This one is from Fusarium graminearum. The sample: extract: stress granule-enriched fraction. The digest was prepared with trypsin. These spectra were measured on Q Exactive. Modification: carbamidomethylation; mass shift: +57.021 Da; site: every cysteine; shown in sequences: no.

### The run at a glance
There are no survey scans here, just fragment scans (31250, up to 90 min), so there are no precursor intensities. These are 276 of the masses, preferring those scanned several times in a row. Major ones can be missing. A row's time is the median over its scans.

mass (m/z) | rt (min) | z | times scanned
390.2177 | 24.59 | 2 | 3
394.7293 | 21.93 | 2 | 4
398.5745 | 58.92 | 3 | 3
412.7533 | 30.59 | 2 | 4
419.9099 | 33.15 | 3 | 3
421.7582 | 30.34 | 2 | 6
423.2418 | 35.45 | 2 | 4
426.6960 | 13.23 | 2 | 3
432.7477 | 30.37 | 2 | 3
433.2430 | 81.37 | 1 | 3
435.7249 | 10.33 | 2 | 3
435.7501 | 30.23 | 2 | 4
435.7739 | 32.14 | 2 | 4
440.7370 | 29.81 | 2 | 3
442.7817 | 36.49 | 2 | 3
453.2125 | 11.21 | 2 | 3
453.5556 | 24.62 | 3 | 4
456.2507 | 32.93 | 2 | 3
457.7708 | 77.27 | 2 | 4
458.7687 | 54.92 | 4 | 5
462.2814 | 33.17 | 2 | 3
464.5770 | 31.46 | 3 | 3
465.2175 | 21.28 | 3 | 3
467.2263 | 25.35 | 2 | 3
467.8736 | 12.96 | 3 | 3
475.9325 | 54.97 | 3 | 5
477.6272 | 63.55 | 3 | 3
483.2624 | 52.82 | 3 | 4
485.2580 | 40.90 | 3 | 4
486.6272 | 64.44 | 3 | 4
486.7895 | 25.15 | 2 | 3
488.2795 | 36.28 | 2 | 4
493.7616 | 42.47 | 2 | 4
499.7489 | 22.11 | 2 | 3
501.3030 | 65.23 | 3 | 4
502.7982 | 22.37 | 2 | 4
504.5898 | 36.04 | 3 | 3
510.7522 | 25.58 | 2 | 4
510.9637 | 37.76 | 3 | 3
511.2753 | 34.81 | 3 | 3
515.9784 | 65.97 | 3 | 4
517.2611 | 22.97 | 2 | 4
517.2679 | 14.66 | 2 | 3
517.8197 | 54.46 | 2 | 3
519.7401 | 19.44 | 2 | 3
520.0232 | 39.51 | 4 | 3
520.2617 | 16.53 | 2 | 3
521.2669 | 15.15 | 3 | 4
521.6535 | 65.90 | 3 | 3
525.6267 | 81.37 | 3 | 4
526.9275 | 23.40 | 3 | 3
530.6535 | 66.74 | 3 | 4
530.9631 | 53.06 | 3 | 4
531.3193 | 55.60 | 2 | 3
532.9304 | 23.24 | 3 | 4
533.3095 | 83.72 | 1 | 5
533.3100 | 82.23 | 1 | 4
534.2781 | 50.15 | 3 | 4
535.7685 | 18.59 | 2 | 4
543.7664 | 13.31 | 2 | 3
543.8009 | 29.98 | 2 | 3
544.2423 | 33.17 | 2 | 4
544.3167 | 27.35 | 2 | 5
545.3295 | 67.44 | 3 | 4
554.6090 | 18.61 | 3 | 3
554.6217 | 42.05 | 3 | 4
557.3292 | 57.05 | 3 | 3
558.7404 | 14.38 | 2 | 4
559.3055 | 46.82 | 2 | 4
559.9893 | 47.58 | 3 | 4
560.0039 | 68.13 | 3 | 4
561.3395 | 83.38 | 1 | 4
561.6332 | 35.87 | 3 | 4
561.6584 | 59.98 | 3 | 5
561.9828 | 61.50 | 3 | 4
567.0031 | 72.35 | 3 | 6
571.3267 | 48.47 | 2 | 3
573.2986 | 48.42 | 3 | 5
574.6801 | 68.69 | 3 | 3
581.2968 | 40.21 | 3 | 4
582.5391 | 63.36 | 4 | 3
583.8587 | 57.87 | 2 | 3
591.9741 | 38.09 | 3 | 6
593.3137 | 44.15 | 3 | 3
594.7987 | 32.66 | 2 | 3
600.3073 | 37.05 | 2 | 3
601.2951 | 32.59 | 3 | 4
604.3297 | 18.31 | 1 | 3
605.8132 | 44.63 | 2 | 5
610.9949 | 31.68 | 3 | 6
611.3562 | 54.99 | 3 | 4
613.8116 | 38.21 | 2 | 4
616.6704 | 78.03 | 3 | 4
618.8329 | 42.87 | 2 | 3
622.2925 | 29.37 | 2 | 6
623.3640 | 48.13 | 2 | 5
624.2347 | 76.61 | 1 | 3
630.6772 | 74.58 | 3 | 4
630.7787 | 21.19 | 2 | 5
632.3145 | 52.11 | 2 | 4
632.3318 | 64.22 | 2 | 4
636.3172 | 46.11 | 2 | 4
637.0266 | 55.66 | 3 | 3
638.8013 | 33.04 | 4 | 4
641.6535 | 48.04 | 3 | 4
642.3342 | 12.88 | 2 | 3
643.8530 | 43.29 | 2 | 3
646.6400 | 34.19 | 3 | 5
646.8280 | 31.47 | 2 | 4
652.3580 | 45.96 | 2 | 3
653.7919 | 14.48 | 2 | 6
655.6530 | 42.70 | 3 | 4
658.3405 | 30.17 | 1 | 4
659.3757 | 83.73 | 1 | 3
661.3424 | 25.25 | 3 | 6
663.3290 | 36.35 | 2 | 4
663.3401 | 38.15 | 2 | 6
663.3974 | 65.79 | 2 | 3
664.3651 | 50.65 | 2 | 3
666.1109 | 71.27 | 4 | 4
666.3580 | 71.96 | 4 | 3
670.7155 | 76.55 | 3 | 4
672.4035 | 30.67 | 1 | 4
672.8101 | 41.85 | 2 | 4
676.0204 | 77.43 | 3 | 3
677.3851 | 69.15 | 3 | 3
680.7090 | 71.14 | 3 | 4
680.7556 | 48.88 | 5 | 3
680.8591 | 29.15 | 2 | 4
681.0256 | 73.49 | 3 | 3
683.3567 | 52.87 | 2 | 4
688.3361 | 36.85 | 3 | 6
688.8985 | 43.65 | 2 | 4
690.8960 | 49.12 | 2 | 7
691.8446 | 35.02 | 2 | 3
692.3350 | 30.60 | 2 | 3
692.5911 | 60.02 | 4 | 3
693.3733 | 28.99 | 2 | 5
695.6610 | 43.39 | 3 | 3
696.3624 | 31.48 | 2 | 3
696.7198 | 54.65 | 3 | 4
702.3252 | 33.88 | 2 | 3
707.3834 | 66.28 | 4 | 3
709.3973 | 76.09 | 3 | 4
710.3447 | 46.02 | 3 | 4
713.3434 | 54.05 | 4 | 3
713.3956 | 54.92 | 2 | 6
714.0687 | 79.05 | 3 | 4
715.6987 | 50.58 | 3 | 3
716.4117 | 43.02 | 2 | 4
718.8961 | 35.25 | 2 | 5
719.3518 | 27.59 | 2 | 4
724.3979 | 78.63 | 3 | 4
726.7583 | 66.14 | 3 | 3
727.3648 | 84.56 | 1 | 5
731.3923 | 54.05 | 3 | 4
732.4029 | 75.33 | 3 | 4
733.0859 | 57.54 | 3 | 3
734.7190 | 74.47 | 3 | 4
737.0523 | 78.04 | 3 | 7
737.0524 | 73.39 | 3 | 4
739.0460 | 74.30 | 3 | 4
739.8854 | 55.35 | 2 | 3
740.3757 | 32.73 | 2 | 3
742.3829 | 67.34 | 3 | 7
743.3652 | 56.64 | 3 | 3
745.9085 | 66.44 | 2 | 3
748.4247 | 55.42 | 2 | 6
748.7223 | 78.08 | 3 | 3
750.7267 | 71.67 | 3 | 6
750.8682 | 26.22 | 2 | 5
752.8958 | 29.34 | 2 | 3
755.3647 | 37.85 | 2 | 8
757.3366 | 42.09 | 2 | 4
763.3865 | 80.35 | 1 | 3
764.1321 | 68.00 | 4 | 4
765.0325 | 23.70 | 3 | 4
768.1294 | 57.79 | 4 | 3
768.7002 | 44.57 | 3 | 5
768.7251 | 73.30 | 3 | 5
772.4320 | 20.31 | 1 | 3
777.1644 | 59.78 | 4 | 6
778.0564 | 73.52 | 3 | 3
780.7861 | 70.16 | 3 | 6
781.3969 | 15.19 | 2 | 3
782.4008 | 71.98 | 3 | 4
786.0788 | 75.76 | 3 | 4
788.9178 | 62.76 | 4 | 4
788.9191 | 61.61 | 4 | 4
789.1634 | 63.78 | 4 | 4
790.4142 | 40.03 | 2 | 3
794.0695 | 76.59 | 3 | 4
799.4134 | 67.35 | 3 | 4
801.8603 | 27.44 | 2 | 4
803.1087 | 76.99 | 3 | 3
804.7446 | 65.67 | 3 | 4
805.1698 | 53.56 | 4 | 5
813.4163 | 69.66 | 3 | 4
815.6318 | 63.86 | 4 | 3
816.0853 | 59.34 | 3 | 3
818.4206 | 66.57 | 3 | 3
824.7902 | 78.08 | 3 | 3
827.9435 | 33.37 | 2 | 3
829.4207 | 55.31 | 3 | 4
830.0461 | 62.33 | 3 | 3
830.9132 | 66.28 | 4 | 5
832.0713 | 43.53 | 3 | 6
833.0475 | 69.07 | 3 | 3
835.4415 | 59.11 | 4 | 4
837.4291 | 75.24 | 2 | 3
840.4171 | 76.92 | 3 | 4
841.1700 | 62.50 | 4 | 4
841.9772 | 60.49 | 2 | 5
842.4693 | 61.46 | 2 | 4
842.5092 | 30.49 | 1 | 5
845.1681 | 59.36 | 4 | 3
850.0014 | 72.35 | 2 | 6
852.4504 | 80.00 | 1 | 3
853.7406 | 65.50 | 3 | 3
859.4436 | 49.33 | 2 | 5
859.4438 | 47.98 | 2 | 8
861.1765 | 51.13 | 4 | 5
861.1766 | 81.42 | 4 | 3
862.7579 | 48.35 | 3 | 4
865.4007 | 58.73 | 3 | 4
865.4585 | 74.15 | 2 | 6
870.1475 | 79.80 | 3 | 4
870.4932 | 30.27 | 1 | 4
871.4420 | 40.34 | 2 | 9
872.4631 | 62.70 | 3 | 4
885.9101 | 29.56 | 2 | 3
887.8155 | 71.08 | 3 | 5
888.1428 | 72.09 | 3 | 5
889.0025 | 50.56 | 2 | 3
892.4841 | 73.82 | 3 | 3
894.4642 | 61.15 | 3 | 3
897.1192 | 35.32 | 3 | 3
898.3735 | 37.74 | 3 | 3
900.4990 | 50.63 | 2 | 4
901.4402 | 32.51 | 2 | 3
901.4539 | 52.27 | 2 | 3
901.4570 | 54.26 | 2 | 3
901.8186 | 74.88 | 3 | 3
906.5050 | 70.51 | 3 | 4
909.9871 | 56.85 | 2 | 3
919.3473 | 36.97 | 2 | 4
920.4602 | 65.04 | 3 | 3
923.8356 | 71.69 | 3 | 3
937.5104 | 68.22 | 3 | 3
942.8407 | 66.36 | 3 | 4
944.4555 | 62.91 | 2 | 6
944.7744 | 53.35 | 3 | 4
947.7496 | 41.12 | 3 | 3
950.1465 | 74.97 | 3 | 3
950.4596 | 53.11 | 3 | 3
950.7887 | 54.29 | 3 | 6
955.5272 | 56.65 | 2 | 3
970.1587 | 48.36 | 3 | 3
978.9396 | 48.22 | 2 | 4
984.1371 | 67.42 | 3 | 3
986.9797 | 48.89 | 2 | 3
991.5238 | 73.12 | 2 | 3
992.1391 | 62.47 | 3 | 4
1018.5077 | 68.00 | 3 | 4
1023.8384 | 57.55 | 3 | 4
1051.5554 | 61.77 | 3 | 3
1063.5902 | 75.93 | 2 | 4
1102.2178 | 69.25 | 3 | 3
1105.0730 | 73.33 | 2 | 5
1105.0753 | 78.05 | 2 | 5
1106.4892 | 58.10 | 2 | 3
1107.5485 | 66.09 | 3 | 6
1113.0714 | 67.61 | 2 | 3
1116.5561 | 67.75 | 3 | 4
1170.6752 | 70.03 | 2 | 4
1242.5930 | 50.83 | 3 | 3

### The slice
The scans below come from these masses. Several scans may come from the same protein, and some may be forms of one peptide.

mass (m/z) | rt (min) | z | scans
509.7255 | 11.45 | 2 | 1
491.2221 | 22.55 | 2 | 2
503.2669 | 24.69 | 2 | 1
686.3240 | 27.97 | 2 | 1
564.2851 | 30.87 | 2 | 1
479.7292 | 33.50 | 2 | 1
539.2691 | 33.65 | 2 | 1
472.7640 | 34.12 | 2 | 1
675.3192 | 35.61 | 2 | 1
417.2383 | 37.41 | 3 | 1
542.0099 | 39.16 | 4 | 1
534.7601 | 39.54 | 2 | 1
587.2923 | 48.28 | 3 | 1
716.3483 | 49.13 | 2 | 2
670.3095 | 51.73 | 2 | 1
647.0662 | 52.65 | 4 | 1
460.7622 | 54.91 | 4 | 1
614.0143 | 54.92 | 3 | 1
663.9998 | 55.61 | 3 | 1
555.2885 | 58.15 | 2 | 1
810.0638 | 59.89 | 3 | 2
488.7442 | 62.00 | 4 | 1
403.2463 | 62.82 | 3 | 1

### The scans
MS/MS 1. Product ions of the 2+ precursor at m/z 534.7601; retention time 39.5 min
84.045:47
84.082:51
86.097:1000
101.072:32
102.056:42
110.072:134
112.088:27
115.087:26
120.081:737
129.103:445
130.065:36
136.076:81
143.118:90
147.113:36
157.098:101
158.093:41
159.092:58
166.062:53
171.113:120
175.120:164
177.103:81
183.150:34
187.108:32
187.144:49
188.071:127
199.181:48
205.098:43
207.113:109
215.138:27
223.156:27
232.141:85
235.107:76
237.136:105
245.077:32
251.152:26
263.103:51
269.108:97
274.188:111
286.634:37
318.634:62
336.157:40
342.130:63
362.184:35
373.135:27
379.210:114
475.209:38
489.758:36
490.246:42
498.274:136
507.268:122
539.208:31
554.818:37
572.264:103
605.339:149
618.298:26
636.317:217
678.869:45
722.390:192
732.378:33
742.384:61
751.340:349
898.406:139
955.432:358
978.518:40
Ions assigned: 175.120 is y1 +R, 232.141 is y2 +G, 379.210 is y3 +F, 507.268 is y4 +Q, 636.317 is y5 +E, 751.340 is y6 +D, 898.406 is y7 +F, 955.432 is y8 +G, 171.113 is b2 +LG, 158.093 is y1-NH3, 362.184 is y3-NH3, 490.246 is y4-NH3, 618.298 is y5-H2O, 143.118 is a2, 177.103 is internal-GF-CO, 205.098 is internal-GF, 235.107 is internal-FD-CO, 245.077 is internal-DE, 263.103 is internal-FD, 373.135 is internal-DEQ, 84.045 is E-H2O immonium, 86.097 is L/I immonium, 101.072 is Q immonium, 102.056 is E immonium, 112.088 is R-NH3 immonium, 120.081 is F immonium
Top candidate: LGFDEQFGR, 99%

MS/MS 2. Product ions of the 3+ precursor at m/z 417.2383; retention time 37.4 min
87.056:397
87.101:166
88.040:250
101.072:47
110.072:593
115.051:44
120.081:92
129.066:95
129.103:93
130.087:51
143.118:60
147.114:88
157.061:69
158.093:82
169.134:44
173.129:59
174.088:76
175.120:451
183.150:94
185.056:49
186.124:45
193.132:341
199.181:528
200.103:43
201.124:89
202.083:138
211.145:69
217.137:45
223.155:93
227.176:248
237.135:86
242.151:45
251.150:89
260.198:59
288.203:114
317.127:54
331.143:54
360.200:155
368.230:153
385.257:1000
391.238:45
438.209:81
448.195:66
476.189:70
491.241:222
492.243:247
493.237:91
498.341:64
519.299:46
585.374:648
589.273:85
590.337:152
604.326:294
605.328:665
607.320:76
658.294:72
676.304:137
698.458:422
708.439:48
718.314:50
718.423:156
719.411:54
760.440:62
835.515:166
Ions assigned: 175.120 is y1 +R, 288.203 is y2 +I, 385.257 is y3 +P, 193.132 is y3++, 498.341 is y4 +I, 585.374 is y5 +S, 698.458 is y6 +I, 835.515 is y7 +H, 202.083 is b2 +NS, 158.093 is y1-NH3, 368.230 is y3-NH3, 185.056 is b2-NH3, 87.056 is a1, 174.088 is a2, 173.129 is internal-IS-CO, 183.150 is internal-IP-CO, 201.124 is internal-IS, 211.145 is internal-IP, 223.155 is internal-HI-CO, 237.135 is internal-VH, 251.150 is internal-HI, 438.209 is internal-SNVH, 110.072 is H immonium
Top candidate: NSNVHISIPIR, 99%
Probable co-eluting peptide: AGLAQMLK [z=2] - 129.066 is b2, 147.114 is y1, 242.151 is b3, 260.198 is y2, 391.238 is y3, 519.299 is y4, 590.337 is y5, 760.440 is y7

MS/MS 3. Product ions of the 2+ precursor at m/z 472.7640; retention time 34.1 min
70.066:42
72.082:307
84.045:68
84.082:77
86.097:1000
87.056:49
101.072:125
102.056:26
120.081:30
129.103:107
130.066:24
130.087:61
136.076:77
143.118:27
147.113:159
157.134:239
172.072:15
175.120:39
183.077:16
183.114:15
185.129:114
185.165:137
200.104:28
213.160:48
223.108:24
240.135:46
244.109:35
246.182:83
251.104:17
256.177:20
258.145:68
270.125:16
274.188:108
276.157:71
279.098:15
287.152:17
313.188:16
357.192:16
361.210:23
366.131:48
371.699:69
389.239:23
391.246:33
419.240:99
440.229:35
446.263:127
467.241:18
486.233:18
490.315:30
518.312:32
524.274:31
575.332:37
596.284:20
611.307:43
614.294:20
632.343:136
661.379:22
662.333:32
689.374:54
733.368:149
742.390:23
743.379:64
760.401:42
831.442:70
Ions assigned: 147.113 is y1 +K, 276.157 is y2 +E, 389.239 is y3 +I, 446.263 is y4 +G, 632.343 is y5 +W, 760.401 is y6 +Q, 831.442 is y7 +A, 185.129 is b2 +LA, 313.188 is b3 +Q, 129.103 is y1-H2O, 130.087 is y1-NH3, 258.145 is y2-H2O, 742.390 is y6-H2O, 743.379 is y6-NH3, 371.699 is y6-H2O++, 157.134 is a2, 200.104 is internal-AQ, 244.109 is internal-WG, 357.192 is internal-WGI, 486.233 is internal-WGIE, 84.045 is E-H2O immonium, 84.082 is K-NH3 immonium, 86.097 is L/I immonium, 101.072 is Q immonium, 102.056 is E immonium
Top candidate: LAQWGIEK, 99%

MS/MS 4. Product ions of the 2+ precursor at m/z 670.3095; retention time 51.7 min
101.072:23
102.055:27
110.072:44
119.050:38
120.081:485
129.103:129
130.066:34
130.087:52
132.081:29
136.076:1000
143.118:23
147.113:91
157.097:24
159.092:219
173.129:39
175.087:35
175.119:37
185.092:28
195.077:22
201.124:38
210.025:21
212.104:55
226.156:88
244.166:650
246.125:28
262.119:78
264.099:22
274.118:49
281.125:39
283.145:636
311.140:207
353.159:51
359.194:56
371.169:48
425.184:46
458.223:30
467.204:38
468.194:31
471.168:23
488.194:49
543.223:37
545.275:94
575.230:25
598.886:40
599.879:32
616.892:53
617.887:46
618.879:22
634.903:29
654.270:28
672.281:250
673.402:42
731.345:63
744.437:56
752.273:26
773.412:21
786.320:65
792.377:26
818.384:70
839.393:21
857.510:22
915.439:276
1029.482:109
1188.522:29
Ions assigned: 147.113 is y1 +K, 244.166 is y2 +P, 359.194 is y3 +D, 545.275 is y4 +W, 818.384 is y6 +SW, 915.439 is y7 +P, 458.223 is y7++, 1029.482 is y8 +N, 311.140 is b2 +YF, 425.184 is b3 +N, 129.103 is y1-H2O, 130.087 is y1-NH3, 226.156 is y2-H2O, 283.145 is a2, 157.097 is internal-PS-CO, 185.092 is internal-PS, 212.104 is internal-NP, 246.125 is internal-SW-CO, 262.119 is internal-FN, 274.118 is internal-SW, 353.159 is internal-PSW-H2O, 371.169 is internal-PSW, 488.194 is internal-WWD, 575.230 is internal-SWWD, 672.281 is internal-PSWWD, 120.081 is F immonium, 136.076 is Y immonium, 159.092 is W immonium
Top candidate: YFNPSWWDPK, 99%

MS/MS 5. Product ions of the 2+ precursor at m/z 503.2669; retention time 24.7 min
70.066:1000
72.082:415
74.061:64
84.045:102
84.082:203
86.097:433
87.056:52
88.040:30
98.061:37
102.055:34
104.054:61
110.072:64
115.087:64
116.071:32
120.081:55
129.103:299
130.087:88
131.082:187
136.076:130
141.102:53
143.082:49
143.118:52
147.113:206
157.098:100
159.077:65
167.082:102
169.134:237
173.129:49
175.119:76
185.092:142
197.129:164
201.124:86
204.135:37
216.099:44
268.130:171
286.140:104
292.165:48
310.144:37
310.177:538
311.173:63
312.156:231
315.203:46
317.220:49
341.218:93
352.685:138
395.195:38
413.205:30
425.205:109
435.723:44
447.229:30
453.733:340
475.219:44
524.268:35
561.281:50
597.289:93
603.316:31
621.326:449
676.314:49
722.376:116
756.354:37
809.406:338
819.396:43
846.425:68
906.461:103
Ions assigned: 147.113 is y1 +K, 310.177 is y2 +Y, 425.205 is y3 +D, 524.268 is y4 +V, 621.326 is y5 +P, 722.376 is y6 +T, 809.406 is y7 +S, 906.461 is y8 +P, 453.733 is y8++, 197.129 is b2 +VP, 129.103 is y1-H2O, 130.087 is y1-NH3, 292.165 is y2-H2O, 603.316 is y5-H2O, 352.685 is y6-H2O++, 169.134 is a2, 157.098 is internal-PS-CO, 167.082 is internal-PS-H2O, 185.092 is internal-PS, 268.130 is internal-PST-H2O, 286.140 is internal-PST, 312.156 is internal-PVD, 413.205 is internal-TPVD, 475.219 is internal-PVDY, 597.289 is internal-PSTPVD, 70.066 is P immonium, 72.082 is V immonium, 74.061 is T immonium, 84.082 is K-NH3 immonium, 88.040 is D immonium, 136.076 is Y immonium
Top candidate: VPSTPVDYK, 99%

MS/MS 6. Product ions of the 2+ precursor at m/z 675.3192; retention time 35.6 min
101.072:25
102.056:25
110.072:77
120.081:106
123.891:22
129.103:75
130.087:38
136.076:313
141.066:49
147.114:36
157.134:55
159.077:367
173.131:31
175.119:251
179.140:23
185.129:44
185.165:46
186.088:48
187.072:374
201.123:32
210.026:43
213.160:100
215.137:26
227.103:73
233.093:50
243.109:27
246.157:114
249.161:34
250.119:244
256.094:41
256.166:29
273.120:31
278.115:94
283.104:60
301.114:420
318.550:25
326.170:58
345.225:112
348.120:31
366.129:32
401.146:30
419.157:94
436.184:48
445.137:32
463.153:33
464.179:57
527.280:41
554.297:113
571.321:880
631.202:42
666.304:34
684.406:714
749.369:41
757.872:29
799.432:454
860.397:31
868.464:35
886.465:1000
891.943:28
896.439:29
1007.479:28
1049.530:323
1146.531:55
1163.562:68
Ions assigned: 175.119 is y1 +R, 246.157 is y2 +A, 345.225 is y3 +V, 571.321 is y5 +PE, 684.406 is y6 +L, 799.432 is y7 +D, 886.465 is y8 +S, 1049.530 is y9 +Y, 1163.562 is y10 +N, 187.072 is b2 +DA, 301.114 is b3 +N, 464.179 is b4 +Y, 554.297 is y5-NH3, 283.104 is b3-H2O, 159.077 is a2, 273.120 is a3, 436.184 is a4, 186.088 is internal-AN, 227.103 is internal-PE, 250.119 is internal-NY-CO, 278.115 is internal-NY, 326.170 is internal-DLP, 348.120 is internal-YSD-H2O, 366.129 is internal-YSD, 102.056 is E immonium, 136.076 is Y immonium
Top candidate: DANYSDLPEVAR, 99%

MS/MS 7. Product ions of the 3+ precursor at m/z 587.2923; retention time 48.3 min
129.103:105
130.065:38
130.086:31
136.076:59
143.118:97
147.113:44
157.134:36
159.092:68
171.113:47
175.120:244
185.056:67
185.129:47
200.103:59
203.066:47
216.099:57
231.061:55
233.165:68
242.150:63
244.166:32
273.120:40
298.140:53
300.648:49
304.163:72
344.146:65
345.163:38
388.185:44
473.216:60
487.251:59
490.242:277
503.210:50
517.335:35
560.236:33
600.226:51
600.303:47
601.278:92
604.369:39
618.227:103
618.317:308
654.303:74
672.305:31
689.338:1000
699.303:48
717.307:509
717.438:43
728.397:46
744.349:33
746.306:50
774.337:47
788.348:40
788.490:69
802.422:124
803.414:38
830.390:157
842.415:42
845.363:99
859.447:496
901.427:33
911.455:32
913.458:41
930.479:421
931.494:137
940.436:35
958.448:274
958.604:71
Ions assigned: 175.120 is y1 +R, 304.163 is y2 +E, 490.242 is y3 +W, 689.338 is y5 +AQ, 802.422 is y6 +I, 859.447 is y7 +G, 930.479 is y8 +A, 231.061 is b2 +DD, 503.210 is b5 +SGK, 717.307 is b7 +DV, 830.390 is b8 +I, 901.427 is b9 +A, 958.448 is b10 +G, 473.216 is y3-NH3, 601.278 is y4-NH3, 300.648 is y4-H2O++, 672.305 is y5-NH3, 842.415 is y7-NH3, 913.458 is y8-NH3, 600.226 is b6-H2O, 940.436 is b10-H2O, 203.066 is a2, 143.118 is internal-GI-CO, 157.134 is internal-IA-CO, 171.113 is internal-GI, 185.129 is internal-IA, 200.103 is internal-AQ, 242.150 is internal-IAG, 388.185 is internal-DSGK, 159.092 is W immonium
Top candidate: DDSGKDVIAGIAQWER, 99%
Probable co-eluting peptide: SQGLALSLGSLK [z=2] - 147.113 is y1, 216.099 is b2, 273.120 is b3, 517.335 is y5, 604.369 is y6, 788.490 is y8

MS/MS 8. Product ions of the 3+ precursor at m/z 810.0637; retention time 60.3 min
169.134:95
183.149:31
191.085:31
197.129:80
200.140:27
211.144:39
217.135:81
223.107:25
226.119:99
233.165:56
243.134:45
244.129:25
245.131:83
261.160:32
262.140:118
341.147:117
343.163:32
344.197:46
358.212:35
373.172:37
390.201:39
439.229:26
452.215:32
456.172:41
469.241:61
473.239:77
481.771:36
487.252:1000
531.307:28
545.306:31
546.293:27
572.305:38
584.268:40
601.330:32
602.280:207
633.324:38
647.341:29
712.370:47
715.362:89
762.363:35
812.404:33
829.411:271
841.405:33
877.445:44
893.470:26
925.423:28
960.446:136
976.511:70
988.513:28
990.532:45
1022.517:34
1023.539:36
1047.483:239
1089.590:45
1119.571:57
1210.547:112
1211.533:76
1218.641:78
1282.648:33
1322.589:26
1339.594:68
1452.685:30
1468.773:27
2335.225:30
Ions assigned: 262.140 is y2 +DK, 390.201 is y3 +Q, 487.252 is y4 +P, 244.129 is y4++, 602.280 is y5 +D, 715.362 is y6 +I, 829.411 is y7 +N, 960.446 is y8 +M, 1047.483 is y9 +S, 1210.547 is y10 +Y, 1339.594 is y11 +E, 1452.685 is y12 +L, 197.129 is b2 +VP, 344.197 is b3 +F, 572.305 is b5 +LD, 976.511 is b8 +KEF, 1089.590 is b9 +L, 545.306 is b9++, 1218.641 is b10 +E, 373.172 is y3-NH3, 469.241 is y4-H2O, 584.268 is y5-H2O, 169.134 is a2, 217.135 is internal-PF-CO, 226.119 is internal-PQ, 233.165 is internal-FL-CO, 243.134 is internal-LE, 245.131 is internal-PF, 261.160 is internal-FL, 341.147 is internal-DPQ, 343.163 is internal-NID, 358.212 is internal-PFL, 456.172 is internal-DPQD, 473.239 is internal-PFLD
Top candidate: VPFLDKEFLEYSMNIDPQDK, 99%

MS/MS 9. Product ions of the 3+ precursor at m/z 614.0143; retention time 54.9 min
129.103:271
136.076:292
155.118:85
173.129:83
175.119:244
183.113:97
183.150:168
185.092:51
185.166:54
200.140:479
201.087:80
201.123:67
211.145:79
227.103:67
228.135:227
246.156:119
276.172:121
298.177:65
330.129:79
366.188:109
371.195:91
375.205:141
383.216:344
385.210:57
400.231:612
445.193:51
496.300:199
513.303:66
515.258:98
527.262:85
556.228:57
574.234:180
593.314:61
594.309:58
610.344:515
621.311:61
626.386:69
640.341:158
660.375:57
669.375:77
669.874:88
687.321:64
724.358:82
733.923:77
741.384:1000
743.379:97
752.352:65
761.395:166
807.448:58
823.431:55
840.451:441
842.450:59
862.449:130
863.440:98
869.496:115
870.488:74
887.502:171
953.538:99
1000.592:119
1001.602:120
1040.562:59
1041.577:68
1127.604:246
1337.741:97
Ions assigned: 175.119 is y1 +R, 246.156 is y2 +A, 383.216 is y3 +H, 496.300 is y4 +I, 610.344 is y5 +N, 741.384 is y6 +M, 371.195 is y6++, 840.451 is y7 +V, 953.538 is y8 +L, 1040.562 is y9 +S, 1127.604 is y10 +S, 1337.741 is y12 +PL, 669.375 is y12++, 228.135 is b2 +NL, 375.205 is b3 +F, 887.502 is b8, 1000.592 is b9 +L, 366.188 is y3-NH3, 593.314 is y5-NH3, 724.358 is y6-NH3, 823.431 is y7-NH3, 660.375 is y12-H2O++, 869.496 is b8-H2O, 200.140 is a2, 173.129 is internal-LS-CO, 183.113 is internal-LS-H2O, 183.150 is internal-PL-CO, 201.123 is internal-LS, 211.145 is internal-PL, 276.172 is internal-FK, 298.177 is internal-PLS, 385.210 is internal-PLSS, 669.874 is y12++ 13C, 1001.602 is b9 13C
Top candidate: NLFKPLSSLVMNIHAR, 99%

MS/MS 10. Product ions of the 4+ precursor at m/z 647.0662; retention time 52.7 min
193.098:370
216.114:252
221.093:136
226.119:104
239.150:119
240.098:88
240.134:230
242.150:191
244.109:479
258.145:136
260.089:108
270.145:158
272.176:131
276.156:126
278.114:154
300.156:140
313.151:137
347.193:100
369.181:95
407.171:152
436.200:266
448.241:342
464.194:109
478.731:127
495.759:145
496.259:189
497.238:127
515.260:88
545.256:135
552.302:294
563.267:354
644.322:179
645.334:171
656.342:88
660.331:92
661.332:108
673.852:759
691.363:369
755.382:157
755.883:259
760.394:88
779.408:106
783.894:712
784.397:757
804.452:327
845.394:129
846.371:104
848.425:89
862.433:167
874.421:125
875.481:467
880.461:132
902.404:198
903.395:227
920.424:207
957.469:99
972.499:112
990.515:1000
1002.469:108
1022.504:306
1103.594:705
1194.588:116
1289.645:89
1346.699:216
Ions assigned: 276.156 is y2 +EK, 347.193 is y3 +A, 448.241 is y4 +T, 563.267 is y5 +D, 691.363 is y6 +K, 804.452 is y7 +L, 875.481 is y8 +A, 990.515 is y9 +D, 495.759 is y9++, 1103.594 is y10 +I, 552.302 is y10++, 1346.699 is y12 +GW, 673.852 is y12++, 755.382 is y13++ +Y, 783.894 is y14++ +G, 661.332 is b5, 258.145 is y2-H2O, 545.256 is y5-H2O, 972.499 is y9-H2O, 239.150 is b2-H2O, 240.134 is b2-NH3, 369.181 is b3-NH3, 497.238 is b4-NH3, 846.371 is b7-NH3, 902.404 is b8-H2O, 193.098 is internal-GY-CO, 216.114 is internal-GW-CO, 221.093 is internal-GY, 244.109 is internal-GW, 260.089 is internal-SDG, 278.114 is internal-GYG, 300.156 is internal-IDA, 407.171 is internal-YGW, 464.194 is internal-GYGW, 755.883 is y13++ 13C, 784.397 is y14++ 13C
Top candidate: QKEQFSDGVGYGWIDALKDTAEK, 99%

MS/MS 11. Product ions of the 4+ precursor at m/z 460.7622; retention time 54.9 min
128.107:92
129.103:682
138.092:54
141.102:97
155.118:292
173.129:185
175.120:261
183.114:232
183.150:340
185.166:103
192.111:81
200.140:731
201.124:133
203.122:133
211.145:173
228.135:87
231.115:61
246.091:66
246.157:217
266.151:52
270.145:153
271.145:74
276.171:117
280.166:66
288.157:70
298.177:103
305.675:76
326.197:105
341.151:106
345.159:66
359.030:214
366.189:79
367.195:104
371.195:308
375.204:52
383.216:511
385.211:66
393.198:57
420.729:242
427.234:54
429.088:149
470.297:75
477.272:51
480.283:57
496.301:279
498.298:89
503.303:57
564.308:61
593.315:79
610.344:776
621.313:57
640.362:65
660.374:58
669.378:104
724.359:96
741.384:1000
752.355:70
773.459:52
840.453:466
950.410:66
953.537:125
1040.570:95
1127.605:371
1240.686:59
Same neutral mass as scan 9, in a different charge state and at about the same time. Shared peaks include scan 9's y5, y6, y6++, y7, y8, y9, y10 and y12++.
Ions assigned: 175.120 is y1 +R, 246.157 is y2 +A, 383.216 is y3 +H, 192.111 is y3++, 496.301 is y4 +I, 610.344 is y5 +N, 305.675 is y5++, 741.384 is y6 +M, 371.195 is y6++, 840.453 is y7 +V, 420.729 is y7++, 953.537 is y8 +L, 477.272 is y8++, 1040.570 is y9 +S, 1127.605 is y10 +S, 564.308 is y10++, 1240.686 is y11 +L, 669.378 is y12++ +P, 228.135 is b2 +NL, 375.204 is b3 +F, 503.303 is b4 +K, 366.189 is y3-NH3, 593.315 is y5-NH3, 724.359 is y6-NH3, 660.374 is y12-H2O++, 200.140 is a2, 173.129 is internal-LS-CO, 183.114 is internal-LS-H2O, 183.150 is internal-PL-CO, 201.124 is internal-LS, 203.122 is internal-VM-CO, 211.145 is internal-PL, 231.115 is internal-VM, 246.091 is internal-MN, 270.145 is internal-LSS-H2O, 276.171 is internal-FK, 280.166 is internal-PLS-H2O, 288.157 is internal-LSS, 298.177 is internal-PLS, 345.159 is internal-VMN, 385.211 is internal-PLSS
Top candidate: NLFKPLSSLVMNIHAR, 99%

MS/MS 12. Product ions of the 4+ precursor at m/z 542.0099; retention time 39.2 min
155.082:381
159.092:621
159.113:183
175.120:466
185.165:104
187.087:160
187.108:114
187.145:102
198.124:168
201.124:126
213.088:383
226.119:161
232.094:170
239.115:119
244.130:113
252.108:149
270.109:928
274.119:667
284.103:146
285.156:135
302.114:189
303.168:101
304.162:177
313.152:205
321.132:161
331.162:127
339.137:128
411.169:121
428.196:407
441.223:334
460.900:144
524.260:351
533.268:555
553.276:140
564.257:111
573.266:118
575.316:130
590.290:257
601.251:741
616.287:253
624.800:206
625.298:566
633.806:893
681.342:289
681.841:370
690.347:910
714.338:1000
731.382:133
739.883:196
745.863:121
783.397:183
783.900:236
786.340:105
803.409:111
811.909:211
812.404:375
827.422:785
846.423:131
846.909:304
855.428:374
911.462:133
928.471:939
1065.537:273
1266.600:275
Ions assigned: 175.120 is y1 +R, 304.162 is y2 +E, 441.223 is y3 +H, 601.251 is y4 +C, 714.338 is y5 +L, 827.422 is y6 +I, 928.471 is y7 +T, 1065.537 is y8 +H, 533.268 is y8++, 590.290 is y9++ +N, 1266.600 is y10 +S, 633.806 is y10++, 690.347 is y11++ +I, 739.883 is y12++ +V, 783.397 is y13++ +S, 811.909 is y14++ +G, 855.428 is y15++ +S, 155.082 is b2 +GP, 270.109 is b3 +D, 786.340 is b8, 524.260 is y8-H2O++, 624.800 is y10-H2O++, 625.298 is y10-NH3++, 681.342 is y11-H2O++, 681.841 is y11-NH3++, 846.423 is y15-H2O++, 846.909 is y15-NH3++, 159.113 is internal-SV-CO, 187.108 is internal-SV, 201.124 is internal-IS, 213.088 is internal-PD, 226.119 is internal-GSV-H2O, 232.094 is internal-SGS, 239.115 is internal-HT, 244.130 is internal-GSV, 252.108 is internal-NH, 274.119 is internal-WS, 302.114 is internal-DW, 331.162 is internal-SGSV, 159.092 is W immonium, 783.900 is y13++ 13C, 812.404 is y14++ 13C
Top candidate: GPDWSGSVISNHTILCHER, 99%

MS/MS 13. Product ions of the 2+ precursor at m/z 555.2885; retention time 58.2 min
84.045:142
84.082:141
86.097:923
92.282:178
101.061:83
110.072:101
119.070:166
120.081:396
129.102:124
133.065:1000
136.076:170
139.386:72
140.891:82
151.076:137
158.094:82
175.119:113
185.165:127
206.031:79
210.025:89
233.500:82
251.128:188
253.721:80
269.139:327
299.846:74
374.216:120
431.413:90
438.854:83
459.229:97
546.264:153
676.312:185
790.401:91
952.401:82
Ions assigned: no ion series assigned
Top candidate: not identified

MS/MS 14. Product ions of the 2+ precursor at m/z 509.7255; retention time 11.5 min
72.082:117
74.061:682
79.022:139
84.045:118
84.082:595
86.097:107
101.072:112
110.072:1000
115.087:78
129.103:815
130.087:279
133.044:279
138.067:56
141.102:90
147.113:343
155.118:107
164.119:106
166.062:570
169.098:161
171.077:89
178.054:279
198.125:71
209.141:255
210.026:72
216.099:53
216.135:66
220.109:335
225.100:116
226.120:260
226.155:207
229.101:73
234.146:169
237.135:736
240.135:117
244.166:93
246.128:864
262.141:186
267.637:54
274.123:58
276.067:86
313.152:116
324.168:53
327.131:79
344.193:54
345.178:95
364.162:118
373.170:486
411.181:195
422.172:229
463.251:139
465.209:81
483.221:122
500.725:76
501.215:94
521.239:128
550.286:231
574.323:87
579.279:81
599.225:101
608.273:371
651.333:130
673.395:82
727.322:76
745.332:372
Ions assigned: 147.113 is y1 +K, 262.141 is y2 +D, 422.172 is y3 +C, 521.239 is y4 +V, 608.273 is y5 +S, 745.332 is y6 +H, 373.170 is y6++, 274.123 is b2 +CL, 411.181 is b3 +H, 129.103 is y1-H2O, 130.087 is y1-NH3, 727.322 is y6-H2O, 364.162 is y6-H2O++, 133.044 is a1, 246.128 is a2, 500.725 is p-H2O++, 501.215 is p-NH3++, 225.100 is internal-HS, 276.067 is internal-CD, 324.168 is internal-HSV, 72.082 is V immonium, 84.082 is K-NH3 immonium, 86.097 is L/I immonium, 110.072 is H immonium
Top candidate: CLHSVCDK, 99%

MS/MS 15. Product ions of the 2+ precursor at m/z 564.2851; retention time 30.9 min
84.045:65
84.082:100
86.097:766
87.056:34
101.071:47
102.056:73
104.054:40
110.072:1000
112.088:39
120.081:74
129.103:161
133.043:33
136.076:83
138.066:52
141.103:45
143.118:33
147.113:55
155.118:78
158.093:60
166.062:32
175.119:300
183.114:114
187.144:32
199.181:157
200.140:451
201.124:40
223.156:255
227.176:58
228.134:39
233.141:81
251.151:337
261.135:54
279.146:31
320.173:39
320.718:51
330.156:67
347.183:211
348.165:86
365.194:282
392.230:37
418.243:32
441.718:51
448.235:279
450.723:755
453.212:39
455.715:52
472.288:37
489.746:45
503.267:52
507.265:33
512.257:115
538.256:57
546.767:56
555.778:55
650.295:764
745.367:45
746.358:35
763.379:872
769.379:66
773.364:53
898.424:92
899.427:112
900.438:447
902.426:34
Ions assigned: 175.119 is y1 +R, 448.235 is y3 +CL, 650.295 is y5 +SD, 763.379 is y6 +L, 900.438 is y7 +H, 450.723 is y7++, 507.265 is y8++ +L, 228.134 is b2 +NL, 365.194 is b3 +H, 158.093 is y1-NH3, 745.367 is y6-H2O, 746.358 is y6-NH3, 441.718 is y7-H2O++, 347.183 is b3-H2O, 348.165 is b3-NH3, 87.056 is a1, 200.140 is a2, 555.778 is p-NH3++, 183.114 is internal-LS-H2O, 201.124 is internal-LS, 223.156 is internal-LH-CO, 251.151 is internal-LH, 453.212 is internal-HLSD, 86.097 is L/I immonium, 110.072 is H immonium, 112.088 is R-NH3 immonium, 133.043 is C(cam) immonium
Top candidate: NLHLSDCLR, 99%

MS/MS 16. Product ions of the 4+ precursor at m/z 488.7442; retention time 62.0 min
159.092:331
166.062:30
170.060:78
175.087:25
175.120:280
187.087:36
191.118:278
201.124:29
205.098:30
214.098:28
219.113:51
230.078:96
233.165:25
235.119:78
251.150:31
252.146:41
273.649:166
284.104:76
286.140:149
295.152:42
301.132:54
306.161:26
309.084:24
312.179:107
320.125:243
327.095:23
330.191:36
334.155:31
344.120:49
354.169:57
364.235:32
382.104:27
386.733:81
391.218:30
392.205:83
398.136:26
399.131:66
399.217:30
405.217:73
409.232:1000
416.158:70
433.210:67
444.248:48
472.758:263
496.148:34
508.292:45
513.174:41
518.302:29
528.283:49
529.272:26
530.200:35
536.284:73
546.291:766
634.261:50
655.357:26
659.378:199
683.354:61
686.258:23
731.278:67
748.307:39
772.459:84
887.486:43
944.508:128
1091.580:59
Ions assigned: 175.120 is y1 +R, 312.179 is y2 +H, 409.232 is y3 +P, 546.291 is y4 +H, 273.649 is y4++, 659.378 is y5 +I, 330.191 is y5++, 772.459 is y6 +L, 386.733 is y6++, 887.486 is y7 +D, 444.248 is y7++, 944.508 is y8 +G, 472.758 is y8++, 1091.580 is y9 +F, 219.113 is b2 +AF, 634.261 is b5 +WND, 748.307 is b6 +N, 295.152 is y2-NH3, 391.218 is y3-H2O, 392.205 is y3-NH3, 528.283 is y4-H2O, 731.278 is b6-NH3, 191.118 is a2, 205.098 is internal-FG, 230.078 is internal-ND, 235.119 is internal-HP, 251.150 is internal-IH, 286.140 is internal-GDL, 301.132 is internal-WN, 306.161 is internal-FW-CO, 320.125 is internal-FGD, 334.155 is internal-FW, 344.120 is internal-NDN, 364.235 is internal-LIH, 416.158 is internal-WND, 433.210 is internal-LFGD, 530.200 is internal-WNDN, 159.092 is W immonium
Top candidate: AFWNDNLFGDLIHPHR, 99%

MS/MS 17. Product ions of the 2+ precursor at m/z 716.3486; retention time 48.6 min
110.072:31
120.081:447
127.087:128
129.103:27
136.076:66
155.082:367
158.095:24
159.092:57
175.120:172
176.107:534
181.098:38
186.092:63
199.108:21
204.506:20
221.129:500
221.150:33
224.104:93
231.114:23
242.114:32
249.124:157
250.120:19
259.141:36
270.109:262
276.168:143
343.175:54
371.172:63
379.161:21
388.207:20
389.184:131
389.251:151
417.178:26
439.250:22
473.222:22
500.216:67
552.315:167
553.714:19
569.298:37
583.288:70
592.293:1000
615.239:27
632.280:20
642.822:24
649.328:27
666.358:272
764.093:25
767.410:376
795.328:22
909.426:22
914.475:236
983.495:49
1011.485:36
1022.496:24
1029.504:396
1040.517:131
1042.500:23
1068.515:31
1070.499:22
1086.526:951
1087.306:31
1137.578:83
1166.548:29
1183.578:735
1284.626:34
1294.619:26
Ions assigned: no ion series assigned
Top candidate: unidentified

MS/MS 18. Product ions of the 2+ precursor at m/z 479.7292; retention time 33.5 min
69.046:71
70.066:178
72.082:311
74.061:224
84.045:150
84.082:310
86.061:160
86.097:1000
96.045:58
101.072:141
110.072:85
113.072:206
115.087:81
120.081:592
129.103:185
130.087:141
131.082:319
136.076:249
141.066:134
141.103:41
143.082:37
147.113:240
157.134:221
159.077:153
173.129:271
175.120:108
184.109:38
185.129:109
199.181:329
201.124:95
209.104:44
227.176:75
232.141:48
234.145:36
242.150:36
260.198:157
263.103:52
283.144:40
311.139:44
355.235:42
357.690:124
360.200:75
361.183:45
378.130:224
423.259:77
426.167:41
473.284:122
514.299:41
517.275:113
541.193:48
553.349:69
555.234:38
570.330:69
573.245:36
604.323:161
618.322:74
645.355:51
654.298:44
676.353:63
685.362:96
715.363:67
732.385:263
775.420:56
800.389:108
Ions assigned: 147.113 is y1 +K, 260.198 is y2 +I, 423.259 is y3 +Y, 570.330 is y4 +F, 685.362 is y5 +D, 800.389 is y6 +D, 159.077 is b2 +GT, 129.103 is y1-H2O, 130.087 is y1-NH3, 141.066 is b2-H2O, 131.082 is a2, 378.130 is internal-DDF, 426.167 is internal-DFY, 541.193 is internal-DDFY, 74.061 is T immonium, 84.082 is K-NH3 immonium, 86.097 is L/I immonium, 120.081 is F immonium, 136.076 is Y immonium
Top candidate: GTDDFYIK, 99%

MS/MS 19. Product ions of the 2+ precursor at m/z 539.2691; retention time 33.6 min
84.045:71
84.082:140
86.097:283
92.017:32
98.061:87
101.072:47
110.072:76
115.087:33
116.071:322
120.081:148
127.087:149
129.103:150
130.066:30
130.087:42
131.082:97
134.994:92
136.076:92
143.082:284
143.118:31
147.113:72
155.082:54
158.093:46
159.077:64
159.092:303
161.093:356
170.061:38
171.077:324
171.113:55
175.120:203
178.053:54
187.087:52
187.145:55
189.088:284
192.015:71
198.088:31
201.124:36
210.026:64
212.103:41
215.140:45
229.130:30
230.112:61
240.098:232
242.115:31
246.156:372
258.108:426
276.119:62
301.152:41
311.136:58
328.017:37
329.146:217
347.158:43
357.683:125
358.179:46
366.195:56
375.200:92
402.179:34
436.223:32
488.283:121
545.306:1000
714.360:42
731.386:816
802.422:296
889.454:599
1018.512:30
Ions assigned: 175.120 is y1 +R, 246.156 is y2 +A, 375.200 is y3 +E, 488.283 is y4 +L, 545.306 is y5 +G, 731.386 is y6 +W, 366.195 is y6++, 802.422 is y7 +A, 889.454 is y8 +S, 189.088 is b2 +ST, 276.119 is b3 +S, 347.158 is b4 +A, 158.093 is y1-NH3, 229.130 is y2-NH3, 714.360 is y6-NH3, 357.683 is y6-NH3++, 436.223 is y8-H2O++, 171.077 is b2-H2O, 258.108 is b3-H2O, 329.146 is b4-H2O, 161.093 is a2, 131.082 is internal-SA-CO, 143.118 is internal-GL-CO, 159.077 is internal-SA, 171.113 is internal-GL, 402.179 is internal-SAWG, 84.045 is E-H2O immonium, 86.097 is L/I immonium, 159.092 is W immonium
Top candidate: STSAWGLEAR, 99%

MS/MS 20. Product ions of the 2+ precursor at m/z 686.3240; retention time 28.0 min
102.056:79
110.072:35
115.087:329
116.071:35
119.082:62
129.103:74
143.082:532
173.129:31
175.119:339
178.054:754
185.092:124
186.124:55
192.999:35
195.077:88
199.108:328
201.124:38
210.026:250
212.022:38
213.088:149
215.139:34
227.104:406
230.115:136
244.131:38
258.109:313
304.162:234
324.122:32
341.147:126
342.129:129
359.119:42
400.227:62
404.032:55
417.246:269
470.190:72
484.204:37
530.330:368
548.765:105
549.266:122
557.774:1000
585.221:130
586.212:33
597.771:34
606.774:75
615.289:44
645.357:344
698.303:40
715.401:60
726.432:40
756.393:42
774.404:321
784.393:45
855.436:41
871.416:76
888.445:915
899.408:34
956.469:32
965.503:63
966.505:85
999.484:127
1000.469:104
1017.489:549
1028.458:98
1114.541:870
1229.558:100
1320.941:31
Ions assigned: 175.119 is y1 +R, 304.162 is y2 +E, 417.246 is y3 +I, 530.330 is y4 +I, 645.357 is y5 +D, 774.404 is y6 +E, 888.445 is y7 +N, 1017.489 is y8 +E, 1114.541 is y9 +P, 557.774 is y9++, 1229.558 is y10 +D, 615.289 is y10++, 143.082 is b2 +AA, 258.109 is b3 +D, 484.204 is b5 +PE, 756.393 is y6-H2O, 871.416 is y7-NH3, 999.484 is y8-H2O, 1000.469 is y8-NH3, 548.765 is y9-H2O++, 606.774 is y10-NH3++, 115.087 is a2, 230.115 is a3, 185.092 is internal-DP-CO, 199.108 is internal-PE-CO, 213.088 is internal-DP, 227.104 is internal-PE, 324.122 is internal-DPE-H2O, 341.147 is internal-PEN, 342.129 is internal-DPE, 359.119 is internal-NED, 470.190 is internal-PENE, 698.303 is internal-PENEDI, 102.056 is E immonium, 549.266 is y9-H2O++ 13C
Top candidate: AADPENEDIIER, 99%

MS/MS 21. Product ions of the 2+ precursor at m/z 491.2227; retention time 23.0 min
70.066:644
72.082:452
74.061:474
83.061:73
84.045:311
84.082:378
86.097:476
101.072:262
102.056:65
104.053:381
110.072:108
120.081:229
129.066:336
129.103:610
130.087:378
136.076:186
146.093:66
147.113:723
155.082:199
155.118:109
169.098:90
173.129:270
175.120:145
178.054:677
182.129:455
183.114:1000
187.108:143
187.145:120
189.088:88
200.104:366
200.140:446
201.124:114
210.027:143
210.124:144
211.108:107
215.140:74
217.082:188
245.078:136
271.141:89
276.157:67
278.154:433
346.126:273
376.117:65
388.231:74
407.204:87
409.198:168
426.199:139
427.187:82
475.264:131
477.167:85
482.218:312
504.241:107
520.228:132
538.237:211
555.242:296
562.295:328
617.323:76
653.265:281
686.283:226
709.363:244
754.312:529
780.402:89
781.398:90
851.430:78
Ions assigned: 147.113 is y1 +K, 278.154 is y2 +M, 409.198 is y3 +M, 538.237 is y4 +E, 653.265 is y5 +D, 754.312 is y6 +T, 129.103 is y1-H2O, 130.087 is y1-NH3, 520.228 is y4-H2O, 210.124 is b2-H2O, 211.108 is b2-NH3, 426.199 is b4-H2O, 555.242 is b5-H2O, 686.283 is b6-H2O, 101.072 is a1, 200.140 is a2, 482.218 is p-H2O++, 346.126 is internal-TDE, 376.117 is internal-DEM, 477.167 is internal-TDEM, 72.082 is V immonium, 74.061 is T immonium, 84.045 is E-H2O immonium, 84.082 is K-NH3 immonium, 102.056 is E immonium, 104.053 is M immonium
Top candidate: QVTDEMMK, 99%

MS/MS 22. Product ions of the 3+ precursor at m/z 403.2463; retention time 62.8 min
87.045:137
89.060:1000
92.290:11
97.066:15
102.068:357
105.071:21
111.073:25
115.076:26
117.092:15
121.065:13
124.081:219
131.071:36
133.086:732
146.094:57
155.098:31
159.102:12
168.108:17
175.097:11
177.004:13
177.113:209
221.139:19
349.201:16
Ions assigned: no ion series assigned
Top candidate: unidentified

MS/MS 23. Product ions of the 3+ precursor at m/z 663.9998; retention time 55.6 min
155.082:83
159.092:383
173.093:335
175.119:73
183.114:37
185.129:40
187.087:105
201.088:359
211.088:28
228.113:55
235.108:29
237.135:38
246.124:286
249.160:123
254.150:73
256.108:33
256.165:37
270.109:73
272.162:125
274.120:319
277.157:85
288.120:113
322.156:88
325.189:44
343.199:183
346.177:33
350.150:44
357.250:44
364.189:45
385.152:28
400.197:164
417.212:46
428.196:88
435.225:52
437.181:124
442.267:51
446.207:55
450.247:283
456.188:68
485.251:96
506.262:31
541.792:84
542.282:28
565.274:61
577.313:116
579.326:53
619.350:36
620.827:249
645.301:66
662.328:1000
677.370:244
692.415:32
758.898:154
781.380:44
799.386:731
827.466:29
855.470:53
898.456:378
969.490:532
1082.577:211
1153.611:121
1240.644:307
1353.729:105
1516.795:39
Ions assigned: 175.119 is y1 +R, 450.247 is y3 +FQ, 565.274 is y4 +D, 662.328 is y5 +P, 799.386 is y6 +H, 400.197 is y6++, 898.456 is y7 +V, 969.490 is y8 +A, 485.251 is y8++, 1082.577 is y9 +L, 541.792 is y9++, 1153.611 is y10 +A, 577.313 is y10++, 1240.644 is y11 +S, 620.827 is y11++, 1353.729 is y12 +L, 677.370 is y12++, 1516.795 is y13 +Y, 758.898 is y13++, 201.088 is b2 +AE, 288.120 is b3 +S, 645.301 is y5-NH3, 781.380 is y6-H2O, 270.109 is b3-H2O, 456.188 is b4-H2O, 173.093 is a2, 185.129 is internal-AL, 237.135 is internal-VH, 246.124 is internal-SW-CO, 249.160 is internal-YL-CO, 254.150 is internal-LSA-H2O, 256.108 is internal-SW-H2O, 256.165 is internal-ALA, 272.162 is internal-LSA, 274.120 is internal-SW, 277.157 is internal-YL, 322.156 is internal-WY-CO, 343.199 is internal-SALA, 346.177 is internal-YLS-H2O, 350.150 is internal-WY, 364.189 is internal-YLS, 435.225 is internal-YLSA, 437.181 is internal-SWY, 159.092 is W immonium
Top candidate: AESWYLSALAVHPDFQR, 99%

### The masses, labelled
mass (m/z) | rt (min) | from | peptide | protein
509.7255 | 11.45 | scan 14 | CLHSVCDK | asparagine synthase (glutamine-hydrolyzing) (A0A2H3H555)
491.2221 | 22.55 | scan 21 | QVTDEMMK | asparagine synthase (glutamine-hydrolyzing) (A0A2H3H555)
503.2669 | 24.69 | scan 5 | VPSTPVDYK | asparagine synthase (glutamine-hydrolyzing) (A0A2H3H555)
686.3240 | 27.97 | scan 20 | AADPENEDIIER | Chromosome 1, complete genome (I1R9H6)
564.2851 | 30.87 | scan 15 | NLHLSDCLR | asparagine synthase (glutamine-hydrolyzing) (A0A2H3H555)
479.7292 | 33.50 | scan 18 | GTDDFYIK | Chromosome 1, complete genome (I1R9H6)
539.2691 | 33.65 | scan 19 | STSAWGLEAR | asparagine synthase (glutamine-hydrolyzing) (A0A2H3H555)
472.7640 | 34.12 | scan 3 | LAQWGIEK | Chromosome 1, complete genome (I1R9H6)
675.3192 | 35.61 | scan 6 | DANYSDLPEVAR | Chromosome 1, complete genome (I1R9H6)
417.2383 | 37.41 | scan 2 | NSNVHISIPIR | Chromosome 1, complete genome (I1R9H6)
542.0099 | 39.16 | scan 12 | GPDWSGSVISNHTILCHER | asparagine synthase (glutamine-hydrolyzing) (A0A2H3H555)
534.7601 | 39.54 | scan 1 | LGFDEQFGR | Chromosome 1, complete genome (I1R9H6)
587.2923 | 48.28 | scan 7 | DDSGKDVIAGIAQWER | Chromosome 1, complete genome (I1R9H6)
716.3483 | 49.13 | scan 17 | unknown | -
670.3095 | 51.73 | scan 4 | YFNPSWWDPK | asparagine synthase (glutamine-hydrolyzing) (A0A2H3H555)
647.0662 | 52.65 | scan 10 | QKEQFSDGVGYGWIDALKDTAEK | asparagine synthase (glutamine-hydrolyzing) (A0A2H3H555)
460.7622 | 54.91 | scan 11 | NLFKPLSSLVMNIHAR | Chromosome 1, complete genome (I1R9H6)
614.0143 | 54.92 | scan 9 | NLFKPLSSLVMNIHAR | Chromosome 1, complete genome (I1R9H6)
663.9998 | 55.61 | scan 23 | AESWYLSALAVHPDFQR | Chromosome 1, complete genome (I1R9H6)
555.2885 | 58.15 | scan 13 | unknown | -
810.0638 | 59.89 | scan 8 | VPFLDKEFLEYSMNIDPQDK | asparagine synthase (glutamine-hydrolyzing) (A0A2H3H555)
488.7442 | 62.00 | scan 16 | AFWNDNLFGDLIHPHR | Chromosome 1, complete genome (I1R9H6)
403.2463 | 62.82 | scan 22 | unknown | -

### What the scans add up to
- Scans 1, 2, 3, 6, 7, 9, 11, 16, 18, 20 and 23: 10 peptides of Chromosome 1, complete genome (FG00117.1, I1R9H6, Gibberella zeae). These scans cover residues 8-19, 24-39, 72-87, 94-120, 126-137, 151-167, 174-181 and 196-212 of its 236 residues.
- Scans 4, 5, 8, 10, 12, 14, 15, 19 and 21: 9 peptides of asparagine synthase (glutamine-hydrolyzing) (FUG_LOCUS179089, A0A2H3H555, Gibberella zeae). These scans cover residues 31-49, 165-172, 192-201, 203-211, 408-416, 420-449 and 485-515 of its 579 residues.